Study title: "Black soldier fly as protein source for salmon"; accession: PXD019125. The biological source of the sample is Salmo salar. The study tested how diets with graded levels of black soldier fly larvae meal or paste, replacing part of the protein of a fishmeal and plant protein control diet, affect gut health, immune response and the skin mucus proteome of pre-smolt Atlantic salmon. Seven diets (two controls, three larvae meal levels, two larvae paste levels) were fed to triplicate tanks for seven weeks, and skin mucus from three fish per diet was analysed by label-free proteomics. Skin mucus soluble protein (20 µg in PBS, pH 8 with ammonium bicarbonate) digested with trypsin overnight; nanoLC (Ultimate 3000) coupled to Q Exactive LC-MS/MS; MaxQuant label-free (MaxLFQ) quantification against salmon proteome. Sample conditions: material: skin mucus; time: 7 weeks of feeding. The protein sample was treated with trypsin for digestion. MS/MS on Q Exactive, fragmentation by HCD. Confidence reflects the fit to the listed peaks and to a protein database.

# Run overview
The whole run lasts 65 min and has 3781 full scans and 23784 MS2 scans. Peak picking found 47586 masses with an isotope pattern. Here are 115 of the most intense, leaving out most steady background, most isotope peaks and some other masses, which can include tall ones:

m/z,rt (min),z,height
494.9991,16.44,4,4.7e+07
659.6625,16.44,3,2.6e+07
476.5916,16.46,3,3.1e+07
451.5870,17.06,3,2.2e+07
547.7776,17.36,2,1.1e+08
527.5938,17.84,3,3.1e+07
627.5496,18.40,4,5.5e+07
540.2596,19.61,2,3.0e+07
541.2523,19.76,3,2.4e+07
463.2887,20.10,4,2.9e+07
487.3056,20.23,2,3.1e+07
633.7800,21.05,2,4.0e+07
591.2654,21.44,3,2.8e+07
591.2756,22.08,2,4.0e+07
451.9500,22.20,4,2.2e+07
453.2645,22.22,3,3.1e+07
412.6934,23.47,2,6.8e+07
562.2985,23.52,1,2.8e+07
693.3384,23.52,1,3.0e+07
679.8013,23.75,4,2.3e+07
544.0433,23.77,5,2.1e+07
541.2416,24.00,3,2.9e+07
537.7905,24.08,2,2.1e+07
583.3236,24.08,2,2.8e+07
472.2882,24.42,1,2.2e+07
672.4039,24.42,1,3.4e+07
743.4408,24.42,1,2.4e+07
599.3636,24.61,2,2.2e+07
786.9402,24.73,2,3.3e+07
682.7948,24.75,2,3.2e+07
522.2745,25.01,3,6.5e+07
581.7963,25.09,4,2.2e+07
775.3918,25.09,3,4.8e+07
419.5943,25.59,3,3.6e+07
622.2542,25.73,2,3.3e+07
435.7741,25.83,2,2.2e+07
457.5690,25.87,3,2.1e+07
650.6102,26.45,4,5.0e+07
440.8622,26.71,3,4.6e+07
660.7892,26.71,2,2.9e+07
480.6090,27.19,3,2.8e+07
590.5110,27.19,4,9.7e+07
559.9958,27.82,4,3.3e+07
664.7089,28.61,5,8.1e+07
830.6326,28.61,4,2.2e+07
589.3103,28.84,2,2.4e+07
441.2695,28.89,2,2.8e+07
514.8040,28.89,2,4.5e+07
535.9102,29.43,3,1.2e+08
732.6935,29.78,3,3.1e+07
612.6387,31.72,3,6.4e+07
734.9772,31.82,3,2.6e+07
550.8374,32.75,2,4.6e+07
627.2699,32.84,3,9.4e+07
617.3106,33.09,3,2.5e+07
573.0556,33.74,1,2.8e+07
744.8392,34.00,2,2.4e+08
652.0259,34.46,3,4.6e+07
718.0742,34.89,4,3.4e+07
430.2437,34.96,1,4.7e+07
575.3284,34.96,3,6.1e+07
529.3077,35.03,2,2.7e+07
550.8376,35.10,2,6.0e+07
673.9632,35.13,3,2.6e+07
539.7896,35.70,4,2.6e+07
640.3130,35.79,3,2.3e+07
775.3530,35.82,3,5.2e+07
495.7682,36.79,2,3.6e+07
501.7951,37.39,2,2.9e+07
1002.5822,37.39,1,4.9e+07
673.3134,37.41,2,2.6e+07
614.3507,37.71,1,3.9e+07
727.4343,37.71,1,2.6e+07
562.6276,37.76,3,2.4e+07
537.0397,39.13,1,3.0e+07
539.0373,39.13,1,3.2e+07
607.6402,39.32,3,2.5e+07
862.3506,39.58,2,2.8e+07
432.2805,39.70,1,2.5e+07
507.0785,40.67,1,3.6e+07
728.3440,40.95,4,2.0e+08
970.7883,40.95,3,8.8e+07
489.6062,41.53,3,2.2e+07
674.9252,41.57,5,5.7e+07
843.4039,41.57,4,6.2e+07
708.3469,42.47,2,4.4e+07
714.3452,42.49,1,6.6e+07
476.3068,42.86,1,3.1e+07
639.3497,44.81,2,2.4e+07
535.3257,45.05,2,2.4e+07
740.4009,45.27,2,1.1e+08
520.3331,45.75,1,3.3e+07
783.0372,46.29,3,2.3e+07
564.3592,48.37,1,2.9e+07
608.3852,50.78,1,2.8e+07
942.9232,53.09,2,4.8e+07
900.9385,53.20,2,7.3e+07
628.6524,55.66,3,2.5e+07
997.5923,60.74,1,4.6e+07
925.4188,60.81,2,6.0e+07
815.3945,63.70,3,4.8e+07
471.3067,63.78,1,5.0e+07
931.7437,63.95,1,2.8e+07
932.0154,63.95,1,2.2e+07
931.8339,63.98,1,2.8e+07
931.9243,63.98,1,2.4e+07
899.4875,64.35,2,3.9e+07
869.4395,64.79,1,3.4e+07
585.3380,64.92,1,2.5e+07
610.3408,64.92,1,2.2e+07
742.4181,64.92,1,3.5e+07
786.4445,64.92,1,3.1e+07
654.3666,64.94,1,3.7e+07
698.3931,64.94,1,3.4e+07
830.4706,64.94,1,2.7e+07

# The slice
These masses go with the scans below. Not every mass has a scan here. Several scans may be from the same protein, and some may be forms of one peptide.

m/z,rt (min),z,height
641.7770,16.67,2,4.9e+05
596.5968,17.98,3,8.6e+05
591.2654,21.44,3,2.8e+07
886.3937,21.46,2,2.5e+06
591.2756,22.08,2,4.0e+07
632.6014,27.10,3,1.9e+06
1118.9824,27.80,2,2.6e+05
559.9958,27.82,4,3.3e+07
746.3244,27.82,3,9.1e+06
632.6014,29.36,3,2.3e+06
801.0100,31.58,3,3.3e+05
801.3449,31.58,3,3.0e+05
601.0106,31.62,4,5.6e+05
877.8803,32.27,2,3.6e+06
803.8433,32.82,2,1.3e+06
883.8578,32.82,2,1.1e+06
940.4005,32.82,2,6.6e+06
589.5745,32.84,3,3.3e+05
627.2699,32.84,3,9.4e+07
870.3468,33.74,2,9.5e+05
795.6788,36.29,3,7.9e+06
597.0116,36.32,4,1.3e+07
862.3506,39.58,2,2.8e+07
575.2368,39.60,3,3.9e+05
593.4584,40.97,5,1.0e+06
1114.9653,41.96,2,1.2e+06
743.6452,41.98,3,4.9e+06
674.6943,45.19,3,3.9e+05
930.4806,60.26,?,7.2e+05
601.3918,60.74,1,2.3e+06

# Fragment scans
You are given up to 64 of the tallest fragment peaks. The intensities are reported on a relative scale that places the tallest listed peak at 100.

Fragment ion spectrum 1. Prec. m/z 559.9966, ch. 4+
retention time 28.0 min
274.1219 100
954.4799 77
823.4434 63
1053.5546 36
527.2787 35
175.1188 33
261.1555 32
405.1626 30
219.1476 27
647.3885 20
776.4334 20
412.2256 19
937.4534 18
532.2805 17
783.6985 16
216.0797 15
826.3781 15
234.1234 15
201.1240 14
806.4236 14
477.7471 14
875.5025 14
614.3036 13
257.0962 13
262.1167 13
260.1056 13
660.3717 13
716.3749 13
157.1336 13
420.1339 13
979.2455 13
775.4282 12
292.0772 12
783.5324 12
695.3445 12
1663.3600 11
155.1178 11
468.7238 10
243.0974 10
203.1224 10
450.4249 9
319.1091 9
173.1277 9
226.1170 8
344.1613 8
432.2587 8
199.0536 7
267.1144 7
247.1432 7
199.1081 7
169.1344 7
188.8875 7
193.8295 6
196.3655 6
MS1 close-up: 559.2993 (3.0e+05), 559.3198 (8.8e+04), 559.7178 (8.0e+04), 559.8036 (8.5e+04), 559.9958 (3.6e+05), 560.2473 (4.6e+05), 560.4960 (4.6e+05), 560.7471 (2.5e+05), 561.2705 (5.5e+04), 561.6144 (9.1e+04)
Top candidate: LC[Carbamidomethyl]MQDDC[Carbamidomethyl]NFVMYKRDNK
Posterior probability: 99%
Protein: Mannose-specific lectin (LOC106597230, A0A1S3QW80)
Annotated peaks: y2 at 261.1555 | y4 at 532.2805 | y5 at 660.3717 | y6 at 823.4434 | y6 2+ at 412.2256 | y7 at 954.4799 | y7 2+ at 477.7471 | y8 at 1053.5546 | y8 2+ at 527.2787 | b2 at 274.1219 | b3 at 405.1626 | y6-NH3 at 806.4236 | y7-NH3 at 937.4534 | internal FV-CO at 219.1476 | internal NF-CO at 234.1234 | internal FV at 247.1432 | internal MQ at 260.1056 | internal NF at 262.1167 | internal C[Carbamidomethyl]M at 292.0772 | internal C[Carbamidomethyl]MQ at 420.1339

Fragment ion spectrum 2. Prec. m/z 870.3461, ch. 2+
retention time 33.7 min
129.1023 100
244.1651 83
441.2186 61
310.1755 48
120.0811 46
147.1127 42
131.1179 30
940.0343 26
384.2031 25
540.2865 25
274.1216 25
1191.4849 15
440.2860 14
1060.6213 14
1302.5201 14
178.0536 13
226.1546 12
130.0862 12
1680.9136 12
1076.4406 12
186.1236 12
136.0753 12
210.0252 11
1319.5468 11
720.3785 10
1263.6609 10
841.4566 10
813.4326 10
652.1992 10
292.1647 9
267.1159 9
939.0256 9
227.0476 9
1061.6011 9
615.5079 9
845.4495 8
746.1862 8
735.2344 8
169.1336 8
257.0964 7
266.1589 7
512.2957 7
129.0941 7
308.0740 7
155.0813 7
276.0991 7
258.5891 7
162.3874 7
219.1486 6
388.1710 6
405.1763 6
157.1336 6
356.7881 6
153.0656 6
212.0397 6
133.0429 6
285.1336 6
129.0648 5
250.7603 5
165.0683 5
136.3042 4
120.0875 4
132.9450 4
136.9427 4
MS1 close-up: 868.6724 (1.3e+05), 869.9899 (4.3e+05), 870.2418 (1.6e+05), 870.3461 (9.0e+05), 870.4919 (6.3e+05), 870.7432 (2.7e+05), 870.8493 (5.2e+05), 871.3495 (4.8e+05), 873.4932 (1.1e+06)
Top candidate: LC[Carbamidomethyl]M[Oxidation]QDDC[Carbamidomethyl]NFVMYK
Posterior probability: 99%
Protein: Mannose-specific lectin (LOC106597230, A0A1S3QW80)
Annotated peaks: y1 at 147.1127 | y2 at 310.1755 | y3 at 441.2186 | y4 at 540.2865 | y8 at 1076.4406 | y9 at 1191.4849 | y10 at 1319.5468 | b2 at 274.1216 | y1-H2O at 129.1023 | y1-NH3 at 130.0862 | y2-H2O at 292.1647 | y10-NH3 at 1302.5201 | imm F at 120.0811 | imm C(cam) at 133.0429 | imm Y at 136.0753

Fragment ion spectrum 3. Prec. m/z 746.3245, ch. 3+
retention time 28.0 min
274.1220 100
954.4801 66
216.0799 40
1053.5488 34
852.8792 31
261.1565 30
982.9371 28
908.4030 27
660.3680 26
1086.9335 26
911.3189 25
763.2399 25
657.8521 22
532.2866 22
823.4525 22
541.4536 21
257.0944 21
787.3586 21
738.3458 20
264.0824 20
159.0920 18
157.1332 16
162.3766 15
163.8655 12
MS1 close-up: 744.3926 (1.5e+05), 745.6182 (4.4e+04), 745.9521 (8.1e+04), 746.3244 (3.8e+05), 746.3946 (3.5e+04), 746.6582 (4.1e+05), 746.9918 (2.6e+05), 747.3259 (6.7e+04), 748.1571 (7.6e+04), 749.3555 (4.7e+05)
The same neutral mass as scan 1, at another charge and at about the same time. Recurring here: scan 1's b2, y2, y4, y5, y6, y7 and y8.
Top candidate: LC[Carbamidomethyl]MQDDC[Carbamidomethyl]NFVMYKRDNK
Posterior probability: 99%
Protein: Mannose-specific lectin (LOC106597230, A0A1S3QW80)
Annotated peaks: y2 at 261.1565 | y4 at 532.2866 | y5 at 660.3680 | y6 at 823.4525 | y7 at 954.4801 | y8 at 1053.5488 | y13 2+ at 852.8792 | b2 at 274.1220 | y14-NH3 2+ at 908.4030

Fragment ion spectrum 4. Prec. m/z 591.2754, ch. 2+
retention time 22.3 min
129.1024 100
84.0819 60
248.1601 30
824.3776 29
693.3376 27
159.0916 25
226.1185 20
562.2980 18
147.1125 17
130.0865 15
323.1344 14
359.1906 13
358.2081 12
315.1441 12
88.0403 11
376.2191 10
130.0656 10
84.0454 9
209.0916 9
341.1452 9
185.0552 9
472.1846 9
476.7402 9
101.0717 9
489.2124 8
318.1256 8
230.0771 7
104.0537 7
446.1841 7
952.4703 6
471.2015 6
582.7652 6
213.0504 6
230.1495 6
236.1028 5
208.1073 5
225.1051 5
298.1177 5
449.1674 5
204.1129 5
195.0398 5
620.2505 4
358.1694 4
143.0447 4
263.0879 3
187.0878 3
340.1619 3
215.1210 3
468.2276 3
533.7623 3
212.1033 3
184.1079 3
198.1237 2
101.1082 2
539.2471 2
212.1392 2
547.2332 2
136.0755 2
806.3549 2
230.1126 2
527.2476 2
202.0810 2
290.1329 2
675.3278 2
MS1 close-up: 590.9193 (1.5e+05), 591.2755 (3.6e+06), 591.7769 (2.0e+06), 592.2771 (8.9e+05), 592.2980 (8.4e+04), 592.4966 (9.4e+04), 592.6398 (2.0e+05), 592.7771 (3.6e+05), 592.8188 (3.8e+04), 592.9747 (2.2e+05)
Top candidate: DNKMMWQTK
Posterior probability: 99%
Protein: Mannose-specific lectin (LOC106597230, A0A1S3QW80)
Annotated peaks: y1 at 147.1125 | y2 at 248.1601 | y3 at 376.2191 | y4 at 562.2980 | y5 at 693.3376 | y6 at 824.3776 | y7 at 952.4703 | y7 2+ at 476.7402 | y8 2+ at 533.7623 | b2 at 230.0771 | b3 at 358.1694 | b4 at 489.2124 | b5 at 620.2505 | y1-H2O at 129.1024 | y1-NH3 at 130.0865 | y2-H2O at 230.1495 | y3-H2O at 358.2081 | y3-NH3 at 359.1906 | y5-H2O at 675.3278 | y7-NH3 2+ at 468.2276 | b2-NH3 at 213.0504 | b3-H2O at 340.1619 | b3-NH3 at 341.1452 | b4-H2O at 471.2015 | b4-NH3 at 472.1846 | b4-H2O 2+ at 236.1028 | a1 at 88.0403 | a2 at 202.0810 | precursor-NH3 2+ at 582.7652 | internal QT-H2O at 212.1033 | internal QT at 230.1126 | internal MM at 263.0879 | internal MW-CO at 290.1329 | internal WQ at 315.1441 | internal MW at 318.1256 | internal MWQ at 446.1841 | internal MMW at 449.1674 | internal MWQT at 547.2332 | imm Q-NH3 at 84.0454 | imm K-NH3 at 84.0819 | imm Q at 101.0717 | imm K at 101.1082 | imm M at 104.0537 | imm W at 159.0916

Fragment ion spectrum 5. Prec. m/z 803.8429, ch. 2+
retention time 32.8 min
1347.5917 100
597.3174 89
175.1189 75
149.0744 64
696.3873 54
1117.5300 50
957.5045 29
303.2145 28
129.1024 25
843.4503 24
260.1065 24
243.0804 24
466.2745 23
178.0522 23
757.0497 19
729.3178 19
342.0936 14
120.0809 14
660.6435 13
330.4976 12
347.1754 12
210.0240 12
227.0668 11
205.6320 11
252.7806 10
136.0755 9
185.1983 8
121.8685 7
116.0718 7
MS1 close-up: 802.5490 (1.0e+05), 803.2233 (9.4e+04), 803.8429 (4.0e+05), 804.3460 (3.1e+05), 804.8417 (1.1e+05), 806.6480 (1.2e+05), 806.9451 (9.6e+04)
Top candidate: MQDDC[Carbamidomethyl]NFVMYKR
Posterior probability: 99%
Protein: Mannose-specific lectin (LOC106597230, A0A1S3QW80)
Annotated peaks: y1 at 175.1189 | y2 at 303.2145 | y3 at 466.2745 | y4 at 597.3174 | y5 at 696.3873 | y6 at 843.4503 | y7 at 957.5045 | y8 at 1117.5300 | y10 at 1347.5917 | b2 at 260.1065 | y11-H2O 2+ at 729.3178 | b2-NH3 at 243.0804 | imm F at 120.0809 | imm Y at 136.0755

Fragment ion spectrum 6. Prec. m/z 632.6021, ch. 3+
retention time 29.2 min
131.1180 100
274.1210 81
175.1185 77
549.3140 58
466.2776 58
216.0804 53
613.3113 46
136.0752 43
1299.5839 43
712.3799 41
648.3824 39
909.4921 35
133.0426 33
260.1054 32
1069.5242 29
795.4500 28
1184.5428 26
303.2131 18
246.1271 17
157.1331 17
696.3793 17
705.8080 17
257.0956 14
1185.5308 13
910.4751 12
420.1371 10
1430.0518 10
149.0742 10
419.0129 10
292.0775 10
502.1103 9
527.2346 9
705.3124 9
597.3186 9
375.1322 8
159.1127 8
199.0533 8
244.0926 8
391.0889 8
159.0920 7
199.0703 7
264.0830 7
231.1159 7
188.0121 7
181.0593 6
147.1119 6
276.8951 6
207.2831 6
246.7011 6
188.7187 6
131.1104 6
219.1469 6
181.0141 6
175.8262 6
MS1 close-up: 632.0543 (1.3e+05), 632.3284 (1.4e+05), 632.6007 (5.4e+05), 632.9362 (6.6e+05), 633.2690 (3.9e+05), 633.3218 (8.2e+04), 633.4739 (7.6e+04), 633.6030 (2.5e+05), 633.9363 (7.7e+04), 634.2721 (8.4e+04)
Compared with scan 2, the neutral mass is about 156.11 Da heavier. Recurring here: that scan's b2. Shifted by that mass: that scan's y1 to 303.2131 (y2 here), y2 to 466.2776 (y3 here).
Top candidate: LC[Carbamidomethyl]MQDDC[Carbamidomethyl]NFVM[Oxidation]YKR
Posterior probability: 80%
Also possible: LC[Carbamidomethyl]M[Oxidation]QDDC[Carbamidomethyl]NFVMYKR, 10%
Protein: Mannose-specific lectin (LOC106597230, A0A1S3QW80)
Annotated peaks under the best match: y1 at 175.1185 | y2 at 303.2131 | y3 at 466.2776 | y4 at 613.3113 | y5 at 712.3799 | b2 at 274.1210 | y4-CH4SO at 549.3140 | y5-CH4SO at 648.3824 | y6-CH4SO at 795.4500 | y7-CH4SO at 909.4921 | y8-CH4SO at 1069.5242 | y9-CH4SO at 1184.5428 | y10-CH4SO at 1299.5839 | a2 at 246.1271 | internal MQD at 375.1322 | internal DDC[Carbamidomethyl] at 391.0889 | internal C[Carbamidomethyl]MQ at 420.1371 | imm C(cam) at 133.0426 | imm Y at 136.0752

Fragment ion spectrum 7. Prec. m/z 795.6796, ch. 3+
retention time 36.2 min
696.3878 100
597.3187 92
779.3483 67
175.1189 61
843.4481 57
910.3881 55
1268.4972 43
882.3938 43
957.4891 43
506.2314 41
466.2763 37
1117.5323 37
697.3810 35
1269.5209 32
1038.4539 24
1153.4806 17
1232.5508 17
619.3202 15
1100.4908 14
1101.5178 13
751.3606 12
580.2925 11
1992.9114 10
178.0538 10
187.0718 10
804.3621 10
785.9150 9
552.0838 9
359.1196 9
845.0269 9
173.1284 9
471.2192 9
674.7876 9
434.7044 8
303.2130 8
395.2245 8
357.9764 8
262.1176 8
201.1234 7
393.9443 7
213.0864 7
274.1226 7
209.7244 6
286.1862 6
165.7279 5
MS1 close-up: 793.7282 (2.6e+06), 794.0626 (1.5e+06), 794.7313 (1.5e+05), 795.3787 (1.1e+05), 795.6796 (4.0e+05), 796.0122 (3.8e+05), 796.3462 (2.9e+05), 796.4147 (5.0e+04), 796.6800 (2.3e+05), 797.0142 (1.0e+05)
Relative to scan 5, this peptide measures about 778.35 Da heavier. Recurring here: scan 5's y1, y2, y3, y4, y5, y6, y7 and y8. Moved by the same mass: that scan's b2 to 1038.4539 (b8 here).
Top candidate: DAYRLC[Carbamidomethyl]MQDDC[Carbamidomethyl]NFVMYKR
Posterior probability: 99%
Protein: Mannose-specific lectin (LOC106597230, A0A1S3QW80)
Annotated peaks: y1 at 175.1189 | y2 at 303.2130 | y3 at 466.2763 | y4 at 597.3187 | y5 at 696.3878 | y6 at 843.4481 | y7 at 957.4891 | y8 at 1117.5323 | y9 at 1232.5508 | b2 at 187.0718 | b4 at 506.2314 | b5 at 619.3202 | b6 at 779.3483 | b7 at 910.3881 | b8 at 1038.4539 | b9 at 1153.4806 | b10 at 1268.4972 | y2-NH3 at 286.1862 | y4-NH3 at 580.2925 | y8-NH3 at 1100.4908 | a7 at 882.3938 | internal NF at 262.1176 | internal LC[Carbamidomethyl] at 274.1226 | internal QDD at 359.1196

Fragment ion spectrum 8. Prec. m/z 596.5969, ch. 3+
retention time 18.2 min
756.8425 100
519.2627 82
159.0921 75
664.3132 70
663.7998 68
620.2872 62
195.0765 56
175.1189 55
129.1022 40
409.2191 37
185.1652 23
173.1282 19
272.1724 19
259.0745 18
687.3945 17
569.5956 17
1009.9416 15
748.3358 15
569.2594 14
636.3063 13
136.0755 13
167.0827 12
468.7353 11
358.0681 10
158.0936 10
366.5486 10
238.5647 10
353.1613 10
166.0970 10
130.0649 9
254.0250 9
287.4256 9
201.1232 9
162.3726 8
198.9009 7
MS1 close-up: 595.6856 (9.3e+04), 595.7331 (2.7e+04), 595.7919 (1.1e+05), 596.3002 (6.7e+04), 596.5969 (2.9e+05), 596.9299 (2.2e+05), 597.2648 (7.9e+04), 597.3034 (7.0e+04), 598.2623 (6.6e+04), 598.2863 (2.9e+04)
Top candidate: QM[Oxidation]WSSDTAGQRDAYR
Posterior probability: 99%
Protein: Mannose-specific lectin (LOC106597230, A0A1S3QW80)
Annotated peaks: y1 at 175.1189 | y3 at 409.2191 | y8 2+ at 468.7353 | y9 2+ at 519.2627 | y11 2+ at 620.2872 | y12 2+ at 663.7998 | y13 2+ at 756.8425 | y1-NH3 at 158.0936 | y13-NH3 2+ at 748.3358 | b2-NH3 at 259.0745 | imm Y at 136.0755 | imm W at 159.0921

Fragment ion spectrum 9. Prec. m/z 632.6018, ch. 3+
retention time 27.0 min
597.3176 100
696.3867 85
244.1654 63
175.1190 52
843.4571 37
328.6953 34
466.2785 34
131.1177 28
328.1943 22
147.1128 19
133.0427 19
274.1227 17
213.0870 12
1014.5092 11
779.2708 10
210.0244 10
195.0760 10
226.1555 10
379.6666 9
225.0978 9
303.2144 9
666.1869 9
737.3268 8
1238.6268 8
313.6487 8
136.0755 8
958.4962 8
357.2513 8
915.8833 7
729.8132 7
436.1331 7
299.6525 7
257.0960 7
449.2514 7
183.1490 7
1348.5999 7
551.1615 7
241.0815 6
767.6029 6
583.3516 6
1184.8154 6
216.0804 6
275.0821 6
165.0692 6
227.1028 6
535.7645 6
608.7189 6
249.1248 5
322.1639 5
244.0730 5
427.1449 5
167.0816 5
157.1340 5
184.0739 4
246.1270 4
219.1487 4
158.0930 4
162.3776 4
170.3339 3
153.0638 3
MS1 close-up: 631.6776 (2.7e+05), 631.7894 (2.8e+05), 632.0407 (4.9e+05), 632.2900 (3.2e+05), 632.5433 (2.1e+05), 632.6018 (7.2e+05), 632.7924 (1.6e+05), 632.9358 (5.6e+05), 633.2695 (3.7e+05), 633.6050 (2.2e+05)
Compared with scan 2, the neutral mass is about 156.11 Da heavier. Shared peaks include scan 2's b2. Shifted by that mass: scan 2's y1 to 303.2144 (y2 here), y2 to 466.2785 (y3 here), y3 to 597.3176 (y4 here), y4 to 696.3867 (y5 here).
Top candidate: LC[Carbamidomethyl]M[Oxidation]QDDC[Carbamidomethyl]NFVMYKR
Posterior probability: 99%
Protein: Mannose-specific lectin (LOC106597230, A0A1S3QW80)
Annotated peaks: y1 at 175.1190 | y2 at 303.2144 | y3 at 466.2785 | y4 at 597.3176 | y5 at 696.3867 | y6 at 843.4571 | b2 at 274.1227 | b6 at 779.2708 | y1-NH3 at 158.0930 | y3-NH3 at 449.2514 | y11-NH3 2+ at 729.8132 | a2 at 246.1270 | internal C[Carbamidomethyl]N at 275.0821 | internal C[Carbamidomethyl]M[Oxidation]Q at 436.1331 | internal C[Carbamidomethyl]M[Oxidation]QD at 551.1615 | imm C(cam) at 133.0427 | imm Y at 136.0755

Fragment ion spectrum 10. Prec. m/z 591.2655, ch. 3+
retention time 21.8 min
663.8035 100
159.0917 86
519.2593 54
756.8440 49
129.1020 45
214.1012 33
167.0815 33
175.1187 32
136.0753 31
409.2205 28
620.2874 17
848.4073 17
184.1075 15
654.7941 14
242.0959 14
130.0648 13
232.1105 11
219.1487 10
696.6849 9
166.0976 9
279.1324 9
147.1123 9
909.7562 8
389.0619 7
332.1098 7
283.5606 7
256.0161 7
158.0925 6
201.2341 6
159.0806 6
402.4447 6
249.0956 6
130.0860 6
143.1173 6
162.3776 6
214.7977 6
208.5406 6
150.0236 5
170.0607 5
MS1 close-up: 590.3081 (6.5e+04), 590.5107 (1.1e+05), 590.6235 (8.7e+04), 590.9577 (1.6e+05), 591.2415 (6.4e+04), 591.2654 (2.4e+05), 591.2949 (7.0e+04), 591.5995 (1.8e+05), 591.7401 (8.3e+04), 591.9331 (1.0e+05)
Relative to scan 8, the neutral mass is about 15.99 Da lighter. Shared peaks include that scan's y1, y3, y9 2+, y11 2+, y12 2+ and y13 2+.
Top candidate: QMWSSDTAGQRDAYR
Posterior probability: 90%
Protein: Mannose-specific lectin (LOC106597230, A0A1S3QW80)
Annotated peaks: y1 at 175.1187 | y3 at 409.2205 | y9 2+ at 519.2593 | y11 2+ at 620.2874 | y12 2+ at 663.8035 | y13 2+ at 756.8440 | y1-NH3 at 158.0925 | y7-NH3 at 848.4073 | y12-H2O 2+ at 654.7941 | b2-H2O at 242.0959 | a2 at 232.1105 | imm Y at 136.0753 | imm W at 159.0917

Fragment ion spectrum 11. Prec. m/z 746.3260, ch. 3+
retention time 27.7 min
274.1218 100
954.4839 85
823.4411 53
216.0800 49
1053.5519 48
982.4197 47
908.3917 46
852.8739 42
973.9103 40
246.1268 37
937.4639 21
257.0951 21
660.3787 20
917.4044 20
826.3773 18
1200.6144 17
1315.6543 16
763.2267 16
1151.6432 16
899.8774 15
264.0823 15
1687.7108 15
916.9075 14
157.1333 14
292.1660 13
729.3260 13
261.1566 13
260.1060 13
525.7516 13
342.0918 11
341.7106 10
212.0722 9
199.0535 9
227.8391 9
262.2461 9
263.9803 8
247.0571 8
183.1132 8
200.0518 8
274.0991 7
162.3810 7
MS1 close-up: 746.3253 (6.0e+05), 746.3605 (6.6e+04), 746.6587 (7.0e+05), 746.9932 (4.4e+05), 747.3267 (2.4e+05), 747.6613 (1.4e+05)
Same neutral mass as scan 1, at another charge and at about the same time. The peaks in common include scan 1's b2, y2, y5, y6, y7 and y8.
Top candidate: LC[Carbamidomethyl]MQDDC[Carbamidomethyl]NFVMYKRDNK
Posterior probability: 99%
Protein: Mannose-specific lectin (LOC106597230, A0A1S3QW80)
Annotated peaks: y2 at 261.1566 | y5 at 660.3787 | y6 at 823.4411 | y7 at 954.4839 | y8 at 1053.5519 | y9 at 1200.6144 | y13 2+ at 852.8739 | y14 2+ at 916.9075 | y15 2+ at 982.4197 | b2 at 274.1218 | y7-NH3 at 937.4639 | y13-NH3 at 1687.7108 | y14-NH3 2+ at 908.3917 | y15-NH3 2+ at 973.9103 | a2 at 246.1268 | internal MQ at 260.1060 | internal YK at 292.1660 | y14 2+ iso1 at 917.4044

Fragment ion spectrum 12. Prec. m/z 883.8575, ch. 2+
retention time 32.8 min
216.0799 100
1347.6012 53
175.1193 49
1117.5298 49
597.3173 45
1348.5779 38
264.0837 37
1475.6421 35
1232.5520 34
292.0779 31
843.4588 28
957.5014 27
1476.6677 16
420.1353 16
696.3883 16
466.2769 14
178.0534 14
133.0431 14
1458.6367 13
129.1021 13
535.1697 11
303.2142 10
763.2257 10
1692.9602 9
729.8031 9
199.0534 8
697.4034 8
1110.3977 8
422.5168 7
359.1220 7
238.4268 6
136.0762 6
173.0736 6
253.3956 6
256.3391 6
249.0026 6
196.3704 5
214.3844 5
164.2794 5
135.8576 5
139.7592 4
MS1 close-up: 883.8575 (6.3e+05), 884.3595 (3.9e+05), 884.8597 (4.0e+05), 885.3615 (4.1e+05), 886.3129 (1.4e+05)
Relative to scan 5, the neutral mass is about 160.03 Da heavier. The two peak together, so the shorter may have broken off the longer in the ion source. The peaks in common include scan 5's y2, y3, y4, y5, y6, y7, y8 and y10. Shifted by that mass: that scan's b2 to 420.1353 (b3 here).
Top candidate: C[Carbamidomethyl]MQDDC[Carbamidomethyl]NFVMYKR
Posterior probability: 99%
Protein: Mannose-specific lectin (LOC106597230, A0A1S3QW80)
Annotated peaks: y1 at 175.1193 | y2 at 303.2142 | y3 at 466.2769 | y4 at 597.3173 | y5 at 696.3883 | y6 at 843.4588 | y7 at 957.5014 | y8 at 1117.5298 | y9 at 1232.5520 | y10 at 1347.6012 | y11 at 1475.6421 | b2 at 292.0779 | b3 at 420.1353 | b4 at 535.1697 | y11-NH3 at 1458.6367 | y11-NH3 2+ at 729.8031 | a1 at 133.0431 | a2 at 264.0837 | internal QDD at 359.1220 | imm Y at 136.0762

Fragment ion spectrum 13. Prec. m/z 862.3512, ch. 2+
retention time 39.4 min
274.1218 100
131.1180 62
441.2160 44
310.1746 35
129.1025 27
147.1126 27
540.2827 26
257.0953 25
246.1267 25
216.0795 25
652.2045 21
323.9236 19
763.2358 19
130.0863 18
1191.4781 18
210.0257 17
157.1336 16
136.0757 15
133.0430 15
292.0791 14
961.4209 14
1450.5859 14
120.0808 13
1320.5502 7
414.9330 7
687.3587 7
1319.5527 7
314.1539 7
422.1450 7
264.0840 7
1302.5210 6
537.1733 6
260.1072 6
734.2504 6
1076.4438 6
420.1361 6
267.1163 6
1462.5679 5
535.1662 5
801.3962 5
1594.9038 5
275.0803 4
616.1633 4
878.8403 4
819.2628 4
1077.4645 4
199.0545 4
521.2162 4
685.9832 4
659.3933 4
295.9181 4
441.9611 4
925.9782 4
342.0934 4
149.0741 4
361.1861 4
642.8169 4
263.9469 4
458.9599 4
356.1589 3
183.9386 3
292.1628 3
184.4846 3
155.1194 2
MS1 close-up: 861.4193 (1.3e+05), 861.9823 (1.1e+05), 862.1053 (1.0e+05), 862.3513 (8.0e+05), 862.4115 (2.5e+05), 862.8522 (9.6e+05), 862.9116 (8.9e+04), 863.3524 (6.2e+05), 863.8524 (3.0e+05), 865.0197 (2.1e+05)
Relative to scan 2, the neutral mass is about 15.99 Da lighter. Recurring here: scan 2's b2, y1, y2, y3, y4, y8, y9 and y10.
Top candidate: LC[Carbamidomethyl]MQDDC[Carbamidomethyl]NFVMYK
Posterior probability: 99%
Protein: Mannose-specific lectin (LOC106597230, A0A1S3QW80)
Annotated peaks: y1 at 147.1126 | y2 at 310.1746 | y3 at 441.2160 | y4 at 540.2827 | y5 at 687.3587 | y6 at 801.3962 | y7 at 961.4209 | y8 at 1076.4438 | y9 at 1191.4781 | y10 at 1319.5527 | y11 at 1450.5859 | b2 at 274.1218 | y1-H2O at 129.1025 | y1-NH3 at 130.0863 | y2-H2O at 292.1628 | y10-NH3 at 1302.5210 | a2 at 246.1267 | internal MQ at 260.1072 | internal C[Carbamidomethyl]M-CO at 264.0840 | internal C[Carbamidomethyl]N at 275.0803 | internal C[Carbamidomethyl]M at 292.0791 | internal NFV at 361.1861 | internal C[Carbamidomethyl]MQ at 420.1361 | internal C[Carbamidomethyl]NFV at 521.2162 | internal C[Carbamidomethyl]MQD at 535.1662 | internal DC[Carbamidomethyl]NF at 537.1733 | imm F at 120.0808 | imm C(cam) at 133.0430 | imm Y at 136.0757 | y10 iso1 at 1320.5502

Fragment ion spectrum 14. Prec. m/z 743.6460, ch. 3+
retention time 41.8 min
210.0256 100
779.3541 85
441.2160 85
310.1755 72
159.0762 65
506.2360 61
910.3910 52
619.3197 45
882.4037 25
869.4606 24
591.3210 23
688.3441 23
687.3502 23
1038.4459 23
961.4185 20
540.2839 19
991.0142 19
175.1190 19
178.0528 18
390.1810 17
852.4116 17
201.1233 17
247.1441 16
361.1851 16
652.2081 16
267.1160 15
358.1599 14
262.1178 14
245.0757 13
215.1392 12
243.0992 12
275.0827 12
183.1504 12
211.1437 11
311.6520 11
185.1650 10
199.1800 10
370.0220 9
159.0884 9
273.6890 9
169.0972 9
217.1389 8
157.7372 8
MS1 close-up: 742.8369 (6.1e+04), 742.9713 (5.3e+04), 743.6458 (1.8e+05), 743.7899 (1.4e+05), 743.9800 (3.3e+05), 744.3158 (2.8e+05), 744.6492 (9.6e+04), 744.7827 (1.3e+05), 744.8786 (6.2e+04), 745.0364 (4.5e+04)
Compared with scan 7, this peptide measures about 156.10 Da lighter. Recurring here: that scan's b4, b5, b6, b7 and b8. Shifted by that mass: that scan's y3 to 310.1755 (y2 here), y4 to 441.2160 (y3 here), y5 to 540.2839 (y4 here), y6 to 687.3502 (y5 here), y8 to 961.4185 (y7 here).
Top candidate: DAYRLC[Carbamidomethyl]MQDDC[Carbamidomethyl]NFVMYK
Posterior probability: 99%
Protein: Mannose-specific lectin (LOC106597230, A0A1S3QW80)
Annotated peaks: y2 at 310.1755 | y3 at 441.2160 | y4 at 540.2839 | y5 at 687.3502 | y7 at 961.4185 | b4 at 506.2360 | b5 at 619.3197 | b6 at 779.3541 | b6 2+ at 390.1810 | b7 at 910.3910 | b8 at 1038.4459 | a2 at 159.0762 | a5 at 591.3210 | internal FV at 247.1441 | internal NF at 262.1178 | internal C[Carbamidomethyl]N at 275.0827 | internal NFV at 361.1851

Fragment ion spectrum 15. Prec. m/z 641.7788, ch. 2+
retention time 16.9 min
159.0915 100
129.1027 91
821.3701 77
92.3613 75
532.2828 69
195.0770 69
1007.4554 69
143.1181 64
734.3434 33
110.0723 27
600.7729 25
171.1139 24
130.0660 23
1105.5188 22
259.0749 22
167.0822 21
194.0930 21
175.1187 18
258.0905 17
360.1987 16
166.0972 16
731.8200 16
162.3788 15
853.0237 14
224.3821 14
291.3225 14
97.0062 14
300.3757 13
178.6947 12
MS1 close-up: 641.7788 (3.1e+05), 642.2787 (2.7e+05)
Top candidate: QM[Oxidation]WSSDTAGQR
Posterior probability: 99%
Protein: Mannose-specific lectin (LOC106597230, A0A1S3QW80)
Annotated peaks: y1 at 175.1187 | y3 at 360.1987 | y5 at 532.2828 | y7 at 734.3434 | y8 at 821.3701 | y9 at 1007.4554 | b2-H2O at 258.0905 | b2-NH3 at 259.0749 | imm W at 159.0915

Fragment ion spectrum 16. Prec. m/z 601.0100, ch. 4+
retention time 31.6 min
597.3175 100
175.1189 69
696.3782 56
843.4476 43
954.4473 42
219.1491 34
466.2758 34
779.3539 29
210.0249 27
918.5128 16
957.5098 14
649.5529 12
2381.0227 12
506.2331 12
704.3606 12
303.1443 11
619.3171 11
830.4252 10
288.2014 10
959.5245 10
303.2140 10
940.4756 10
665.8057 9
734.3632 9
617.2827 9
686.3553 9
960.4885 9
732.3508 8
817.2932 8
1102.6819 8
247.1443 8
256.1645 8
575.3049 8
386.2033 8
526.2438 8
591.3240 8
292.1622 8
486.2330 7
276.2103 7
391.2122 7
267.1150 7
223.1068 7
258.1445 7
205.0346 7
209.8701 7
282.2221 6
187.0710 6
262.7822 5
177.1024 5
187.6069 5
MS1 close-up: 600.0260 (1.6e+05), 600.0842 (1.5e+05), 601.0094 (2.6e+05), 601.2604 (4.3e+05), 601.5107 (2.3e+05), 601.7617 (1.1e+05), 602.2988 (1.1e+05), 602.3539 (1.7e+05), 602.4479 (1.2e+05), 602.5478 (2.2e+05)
Compared with scan 7, this peptide measures about 15.99 Da heavier. Shared peaks include that scan's b6, y1, y2, y3, y4, y5, y6 and y7.
Top candidate: DAYRLC[Carbamidomethyl]M[Oxidation]QDDC[Carbamidomethyl]NFVMYKR
Posterior probability: 99%
Protein: Mannose-specific lectin (LOC106597230, A0A1S3QW80)
Annotated peaks: y1 at 175.1189 | y2 at 303.2140 | y3 at 466.2758 | y4 at 597.3175 | y5 at 696.3782 | y6 at 843.4476 | y7 at 957.5098 | b2 at 187.0710 | b4 at 506.2331 | b5 at 619.3171 | b6 at 779.3539 | y7-NH3 at 940.4756 | a5 at 591.3240 | internal FV-CO at 219.1491 | internal FV at 247.1443

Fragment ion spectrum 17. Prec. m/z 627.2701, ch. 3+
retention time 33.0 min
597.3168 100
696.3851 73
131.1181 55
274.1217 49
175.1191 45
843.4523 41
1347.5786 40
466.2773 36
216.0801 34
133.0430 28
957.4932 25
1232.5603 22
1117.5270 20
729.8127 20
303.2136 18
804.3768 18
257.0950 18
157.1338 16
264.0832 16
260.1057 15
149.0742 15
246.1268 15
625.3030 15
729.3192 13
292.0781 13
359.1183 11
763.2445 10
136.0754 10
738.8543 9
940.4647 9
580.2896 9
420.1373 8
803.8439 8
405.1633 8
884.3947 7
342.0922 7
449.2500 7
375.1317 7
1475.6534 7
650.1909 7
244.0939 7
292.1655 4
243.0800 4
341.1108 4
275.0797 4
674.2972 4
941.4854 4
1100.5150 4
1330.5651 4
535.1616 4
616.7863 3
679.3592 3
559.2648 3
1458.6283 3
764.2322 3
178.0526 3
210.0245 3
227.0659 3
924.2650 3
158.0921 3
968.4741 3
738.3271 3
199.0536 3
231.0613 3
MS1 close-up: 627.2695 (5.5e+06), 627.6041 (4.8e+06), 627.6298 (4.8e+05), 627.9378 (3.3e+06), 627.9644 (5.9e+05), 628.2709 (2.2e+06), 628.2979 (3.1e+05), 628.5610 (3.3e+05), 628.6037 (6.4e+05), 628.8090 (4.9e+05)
Compared with scan 9, this peptide measures about 16.00 Da lighter. Recurring here: scan 9's b2, y1, y2, y3, y4, y5 and y6.
Top candidate: LC[Carbamidomethyl]MQDDC[Carbamidomethyl]NFVMYKR
Posterior probability: 99%
Protein: Mannose-specific lectin (LOC106597230, A0A1S3QW80)
Annotated peaks: y1 at 175.1191 | y2 at 303.2136 | y3 at 466.2773 | y4 at 597.3168 | y5 at 696.3851 | y6 at 843.4523 | y7 at 957.4932 | y8 at 1117.5270 | y8 2+ at 559.2648 | y9 at 1232.5603 | y9 2+ at 616.7863 | y10 at 1347.5786 | y10 2+ at 674.2972 | y11 at 1475.6534 | y11 2+ at 738.3271 | y12 2+ at 803.8439 | b2 at 274.1217 | b3 at 405.1633 | y1-NH3 at 158.0921 | y3-NH3 at 449.2500 | y4-NH3 at 580.2896 | y5-NH3 at 679.3592 | y7-NH3 at 940.4647 | y10-NH3 at 1330.5651 | y11-NH3 at 1458.6283 | y11-H2O 2+ at 729.3192 | y11-NH3 2+ at 729.8127 | a2 at 246.1268 | internal DD at 231.0613 | internal QD at 244.0939 | internal MQ at 260.1057 | internal C[Carbamidomethyl]M-CO at 264.0832 | internal C[Carbamidomethyl]N at 275.0797 | internal C[Carbamidomethyl]M at 292.0781 | internal YK at 292.1655 | internal QDD at 359.1183 | internal MQD at 375.1317 | internal C[Carbamidomethyl]MQ at 420.1373 | internal C[Carbamidomethyl]MQD at 535.1616 | imm C(cam) at 133.0430 | imm Y at 136.0754

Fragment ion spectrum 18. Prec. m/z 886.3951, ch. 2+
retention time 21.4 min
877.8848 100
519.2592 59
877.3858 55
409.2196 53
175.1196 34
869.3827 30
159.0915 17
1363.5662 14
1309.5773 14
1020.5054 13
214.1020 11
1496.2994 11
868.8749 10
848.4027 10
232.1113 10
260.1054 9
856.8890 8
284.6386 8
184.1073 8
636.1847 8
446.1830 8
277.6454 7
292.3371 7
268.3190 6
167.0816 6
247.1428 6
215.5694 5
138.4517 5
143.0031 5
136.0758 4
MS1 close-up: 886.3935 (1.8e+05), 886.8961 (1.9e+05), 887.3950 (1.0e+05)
Same neutral mass as scan 10, at another charge and at about the same time. Shared peaks include that scan's y1, y3 and y9 2+.
Top candidate: QMWSSDTAGQRDAYR
Posterior probability: 90%
Protein: Mannose-specific lectin (LOC106597230, A0A1S3QW80)
Annotated peaks: y1 at 175.1196 | y3 at 409.2196 | y9 2+ at 519.2592 | b2 at 260.1054 | b3 at 446.1830 | b12 at 1363.5662 | y7-NH3 at 848.4027 | y12-NH3 at 1309.5773 | a2 at 232.1113 | precursor-H2O 2+ at 877.3858 | precursor-NH3 2+ at 877.8848 | imm Y at 136.0758 | imm W at 159.0915

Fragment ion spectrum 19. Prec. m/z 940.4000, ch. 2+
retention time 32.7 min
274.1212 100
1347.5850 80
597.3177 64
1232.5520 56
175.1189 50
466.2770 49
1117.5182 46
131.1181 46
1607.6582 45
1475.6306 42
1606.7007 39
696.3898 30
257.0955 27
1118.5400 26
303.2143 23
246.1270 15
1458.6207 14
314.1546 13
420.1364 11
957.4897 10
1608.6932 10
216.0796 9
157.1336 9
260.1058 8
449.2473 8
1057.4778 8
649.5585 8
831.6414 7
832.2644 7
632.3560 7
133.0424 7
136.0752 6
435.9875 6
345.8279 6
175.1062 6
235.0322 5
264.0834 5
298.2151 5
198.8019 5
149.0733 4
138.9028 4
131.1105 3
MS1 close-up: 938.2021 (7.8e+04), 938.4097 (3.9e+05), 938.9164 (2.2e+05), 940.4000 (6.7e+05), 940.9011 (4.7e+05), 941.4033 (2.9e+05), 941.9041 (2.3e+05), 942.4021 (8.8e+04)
The same neutral mass as scan 17, in a different charge state and at about the same time. The peaks in common include scan 17's y3, y4, y5, y7, y8, y9, y10 and y11.
Top candidate: LC[Carbamidomethyl]MQDDC[Carbamidomethyl]NFVMYKR
Posterior probability: 99%
Protein: Mannose-specific lectin (LOC106597230, A0A1S3QW80)
Annotated peaks: y1 at 175.1189 | y2 at 303.2143 | y3 at 466.2770 | y4 at 597.3177 | y5 at 696.3898 | y7 at 957.4897 | y8 at 1117.5182 | y9 at 1232.5520 | y10 at 1347.5850 | y11 at 1475.6306 | y12 at 1606.7007 | b2 at 274.1212 | y3-NH3 at 449.2473 | y11-NH3 at 1458.6207 | a2 at 246.1270 | internal MQ at 260.1058 | internal C[Carbamidomethyl]MQ at 420.1364 | imm C(cam) at 133.0424 | imm Y at 136.0752

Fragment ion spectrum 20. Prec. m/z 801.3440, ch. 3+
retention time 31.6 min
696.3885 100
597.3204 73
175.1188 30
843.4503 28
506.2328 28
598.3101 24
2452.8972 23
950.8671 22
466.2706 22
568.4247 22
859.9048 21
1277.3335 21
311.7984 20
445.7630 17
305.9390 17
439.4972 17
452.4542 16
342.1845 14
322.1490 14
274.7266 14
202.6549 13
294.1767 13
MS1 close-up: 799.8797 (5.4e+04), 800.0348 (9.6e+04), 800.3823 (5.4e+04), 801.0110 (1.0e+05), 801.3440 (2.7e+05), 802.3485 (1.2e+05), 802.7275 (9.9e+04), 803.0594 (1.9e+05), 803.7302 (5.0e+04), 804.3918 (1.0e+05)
Top candidate: DAYRLC[Carbamidomethyl]M[Oxidation]QDDC[Carbamidomethyl]NFVMYKR isolated at M+1
Posterior probability: 85%
Protein: Mannose-specific lectin (LOC106597230, A0A1S3QW80)
Annotated peaks: y1 at 175.1188 | y3 at 466.2706 | y4 at 597.3204 | y5 at 696.3885 | y6 at 843.4503 | b4 at 506.2328

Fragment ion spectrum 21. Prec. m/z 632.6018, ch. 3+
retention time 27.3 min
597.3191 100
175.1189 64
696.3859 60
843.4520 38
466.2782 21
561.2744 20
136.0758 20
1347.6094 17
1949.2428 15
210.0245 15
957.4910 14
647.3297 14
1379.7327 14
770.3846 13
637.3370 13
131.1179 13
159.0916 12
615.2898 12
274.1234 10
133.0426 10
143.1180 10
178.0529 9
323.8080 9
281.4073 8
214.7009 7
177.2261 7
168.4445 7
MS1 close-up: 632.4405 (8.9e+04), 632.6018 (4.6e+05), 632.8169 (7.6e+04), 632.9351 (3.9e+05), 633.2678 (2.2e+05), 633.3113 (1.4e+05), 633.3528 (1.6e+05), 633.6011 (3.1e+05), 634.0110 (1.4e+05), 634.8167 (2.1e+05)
Same precursor as scan 9 and at about the same time. Shared peaks include scan 9's b2, y1, y3, y4, y5 and y6.
Top candidate: LC[Carbamidomethyl]M[Oxidation]QDDC[Carbamidomethyl]NFVMYKR
Posterior probability: 99%
Protein: Mannose-specific lectin (LOC106597230, A0A1S3QW80)
Annotated peaks: y1 at 175.1189 | y3 at 466.2782 | y4 at 597.3191 | y5 at 696.3859 | y6 at 843.4520 | y7 at 957.4910 | b2 at 274.1234 | imm C(cam) at 133.0426 | imm Y at 136.0758

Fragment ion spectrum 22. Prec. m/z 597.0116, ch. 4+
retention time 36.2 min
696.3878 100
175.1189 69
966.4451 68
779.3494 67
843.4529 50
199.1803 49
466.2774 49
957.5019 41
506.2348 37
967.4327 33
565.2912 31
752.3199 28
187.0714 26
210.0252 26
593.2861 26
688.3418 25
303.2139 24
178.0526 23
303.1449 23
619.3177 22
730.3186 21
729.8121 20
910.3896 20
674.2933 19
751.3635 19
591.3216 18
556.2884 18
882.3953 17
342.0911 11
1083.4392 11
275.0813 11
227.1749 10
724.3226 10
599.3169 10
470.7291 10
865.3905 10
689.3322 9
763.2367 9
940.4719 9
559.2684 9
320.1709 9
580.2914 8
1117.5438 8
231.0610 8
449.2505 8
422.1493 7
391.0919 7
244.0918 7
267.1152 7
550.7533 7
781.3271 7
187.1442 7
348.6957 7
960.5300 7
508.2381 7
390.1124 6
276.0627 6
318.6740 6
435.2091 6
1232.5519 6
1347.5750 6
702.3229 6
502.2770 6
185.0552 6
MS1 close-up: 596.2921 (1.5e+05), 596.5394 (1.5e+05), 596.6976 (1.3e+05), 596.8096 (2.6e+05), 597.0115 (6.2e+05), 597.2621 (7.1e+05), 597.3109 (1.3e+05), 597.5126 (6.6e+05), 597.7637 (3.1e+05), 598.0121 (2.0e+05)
The same neutral mass as scan 7, in a different charge state and at about the same time. The peaks in common include that scan's b7, y1, y2, y3, y5, y6, y7 and y9.
Top candidate: DAYRLC[Carbamidomethyl]MQDDC[Carbamidomethyl]NFVMYKR
Posterior probability: 99%
Protein: Mannose-specific lectin (LOC106597230, A0A1S3QW80)
Annotated peaks: y1 at 175.1189 | y2 at 303.2139 | y3 at 466.2774 | y5 at 696.3878 | y5 2+ at 348.6957 | y6 at 843.4529 | y7 at 957.5019 | y8 2+ at 559.2684 | y9 at 1232.5519 | y10 at 1347.5750 | y10 2+ at 674.2933 | b2 at 187.0714 | b4 at 506.2348 | b5 at 619.3177 | b6 at 779.3494 | b7 at 910.3896 | y3-NH3 at 449.2505 | y4-NH3 at 580.2914 | y7-NH3 at 940.4719 | y8-NH3 2+ at 550.7533 | y11-NH3 2+ at 729.8121 | a5 at 591.3216 | a7 at 882.3953 | internal DD at 231.0610 | internal QD at 244.0918 | internal C[Carbamidomethyl]N at 275.0813 | internal DC[Carbamidomethyl] at 276.0627 | internal YR at 320.1709 | internal DDC[Carbamidomethyl] at 391.0919 | internal C[Carbamidomethyl]NF at 422.1493 | internal YRLC[Carbamidomethyl] at 593.2861 | y11-NH3 2+ iso1 at 730.3186

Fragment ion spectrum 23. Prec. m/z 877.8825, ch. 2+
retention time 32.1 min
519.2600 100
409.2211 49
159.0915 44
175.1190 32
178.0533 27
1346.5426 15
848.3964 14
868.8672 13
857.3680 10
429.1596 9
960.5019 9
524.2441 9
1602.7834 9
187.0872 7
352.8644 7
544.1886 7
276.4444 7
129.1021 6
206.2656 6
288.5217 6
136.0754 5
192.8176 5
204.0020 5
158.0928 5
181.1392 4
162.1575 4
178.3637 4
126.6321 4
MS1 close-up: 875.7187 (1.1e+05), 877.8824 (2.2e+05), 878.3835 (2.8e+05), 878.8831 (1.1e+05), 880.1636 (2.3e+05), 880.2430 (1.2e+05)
Relative to scan 10, this peptide measures about 17.02 Da lighter. The peaks in common include scan 10's y1, y3 and y9 2+.
Top candidate: [Gln->pyro-Glu]-QMWSSDTAGQRDAYR
Posterior probability: 90%
Protein: Mannose-specific lectin (LOC106597230, A0A1S3QW80)
Annotated peaks: y1 at 175.1190 | y3 at 409.2211 | y4 at 524.2441 | y9 2+ at 519.2600 | b3 at 429.1596 | b12 at 1346.5426 | y1-NH3 at 158.0928 | y7-NH3 at 848.3964 | imm Y at 136.0754 | imm W at 159.0915

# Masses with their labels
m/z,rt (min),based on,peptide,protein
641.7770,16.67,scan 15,QM[Oxidation]WSSDTAGQR,Mannose-specific lectin (A0A1S3QW80)
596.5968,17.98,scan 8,QM[Oxidation]WSSDTAGQRDAYR,Mannose-specific lectin (A0A1S3QW80)
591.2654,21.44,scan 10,QMWSSDTAGQRDAYR,Mannose-specific lectin (A0A1S3QW80)
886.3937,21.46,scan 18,QMWSSDTAGQRDAYR,Mannose-specific lectin (A0A1S3QW80)
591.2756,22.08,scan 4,DNKMMWQTK,Mannose-specific lectin (A0A1S3QW80)
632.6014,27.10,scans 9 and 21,LC[Carbamidomethyl]M[Oxidation]QDDC[Carbamidomethyl]NFVMYKR,Mannose-specific lectin (A0A1S3QW80)
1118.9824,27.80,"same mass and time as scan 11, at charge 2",LC[Carbamidomethyl]MQDDC[Carbamidomethyl]NFVMYKRDNK,Mannose-specific lectin (A0A1S3QW80)
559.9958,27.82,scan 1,LC[Carbamidomethyl]MQDDC[Carbamidomethyl]NFVMYKRDNK,Mannose-specific lectin (A0A1S3QW80)
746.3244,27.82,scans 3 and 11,LC[Carbamidomethyl]MQDDC[Carbamidomethyl]NFVMYKRDNK,Mannose-specific lectin (A0A1S3QW80)
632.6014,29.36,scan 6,LC[Carbamidomethyl]MQDDC[Carbamidomethyl]NFVM[Oxidation]YKR (site uncertain),Mannose-specific lectin (A0A1S3QW80)
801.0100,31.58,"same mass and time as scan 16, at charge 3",DAYRLC[Carbamidomethyl]M[Oxidation]QDDC[Carbamidomethyl]NFVMYKR,Mannose-specific lectin (A0A1S3QW80)
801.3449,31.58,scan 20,DAYRLC[Carbamidomethyl]M[Oxidation]QDDC[Carbamidomethyl]NFVMYKR isolated at M+1,Mannose-specific lectin (A0A1S3QW80)
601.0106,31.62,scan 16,DAYRLC[Carbamidomethyl]M[Oxidation]QDDC[Carbamidomethyl]NFVMYKR,Mannose-specific lectin (A0A1S3QW80)
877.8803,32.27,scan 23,[Gln->pyro-Glu]-QMWSSDTAGQRDAYR,Mannose-specific lectin (A0A1S3QW80)
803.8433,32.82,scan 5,MQDDC[Carbamidomethyl]NFVMYKR,Mannose-specific lectin (A0A1S3QW80)
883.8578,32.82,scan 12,C[Carbamidomethyl]MQDDC[Carbamidomethyl]NFVMYKR,Mannose-specific lectin (A0A1S3QW80)
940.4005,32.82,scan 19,LC[Carbamidomethyl]MQDDC[Carbamidomethyl]NFVMYKR,Mannose-specific lectin (A0A1S3QW80)
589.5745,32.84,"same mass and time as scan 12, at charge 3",C[Carbamidomethyl]MQDDC[Carbamidomethyl]NFVMYKR,Mannose-specific lectin (A0A1S3QW80)
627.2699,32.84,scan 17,LC[Carbamidomethyl]MQDDC[Carbamidomethyl]NFVMYKR,Mannose-specific lectin (A0A1S3QW80)
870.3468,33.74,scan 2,LC[Carbamidomethyl]M[Oxidation]QDDC[Carbamidomethyl]NFVMYK,Mannose-specific lectin (A0A1S3QW80)
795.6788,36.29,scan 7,DAYRLC[Carbamidomethyl]MQDDC[Carbamidomethyl]NFVMYKR,Mannose-specific lectin (A0A1S3QW80)
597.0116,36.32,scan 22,DAYRLC[Carbamidomethyl]MQDDC[Carbamidomethyl]NFVMYKR,Mannose-specific lectin (A0A1S3QW80)
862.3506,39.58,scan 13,LC[Carbamidomethyl]MQDDC[Carbamidomethyl]NFVMYK,Mannose-specific lectin (A0A1S3QW80)
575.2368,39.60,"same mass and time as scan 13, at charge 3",LC[Carbamidomethyl]MQDDC[Carbamidomethyl]NFVMYK,Mannose-specific lectin (A0A1S3QW80)
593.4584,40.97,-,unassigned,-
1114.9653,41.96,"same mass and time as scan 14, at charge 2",DAYRLC[Carbamidomethyl]MQDDC[Carbamidomethyl]NFVMYK,Mannose-specific lectin (A0A1S3QW80)
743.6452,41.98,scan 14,DAYRLC[Carbamidomethyl]MQDDC[Carbamidomethyl]NFVMYK,Mannose-specific lectin (A0A1S3QW80)
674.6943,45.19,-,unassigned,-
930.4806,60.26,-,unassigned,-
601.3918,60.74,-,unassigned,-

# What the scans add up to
- Scans 1, 2, 3, 4, 5, 6, 7, 8, 9, 10, 11, 12, 13, 14, 15, 16, 17, 18, 19, 20, 21, 22 and 23: 10 peptides of Mannose-specific lectin (LOC106597230, A0A1S3QW80). These scans cover residues 42-79 of its 118 residues.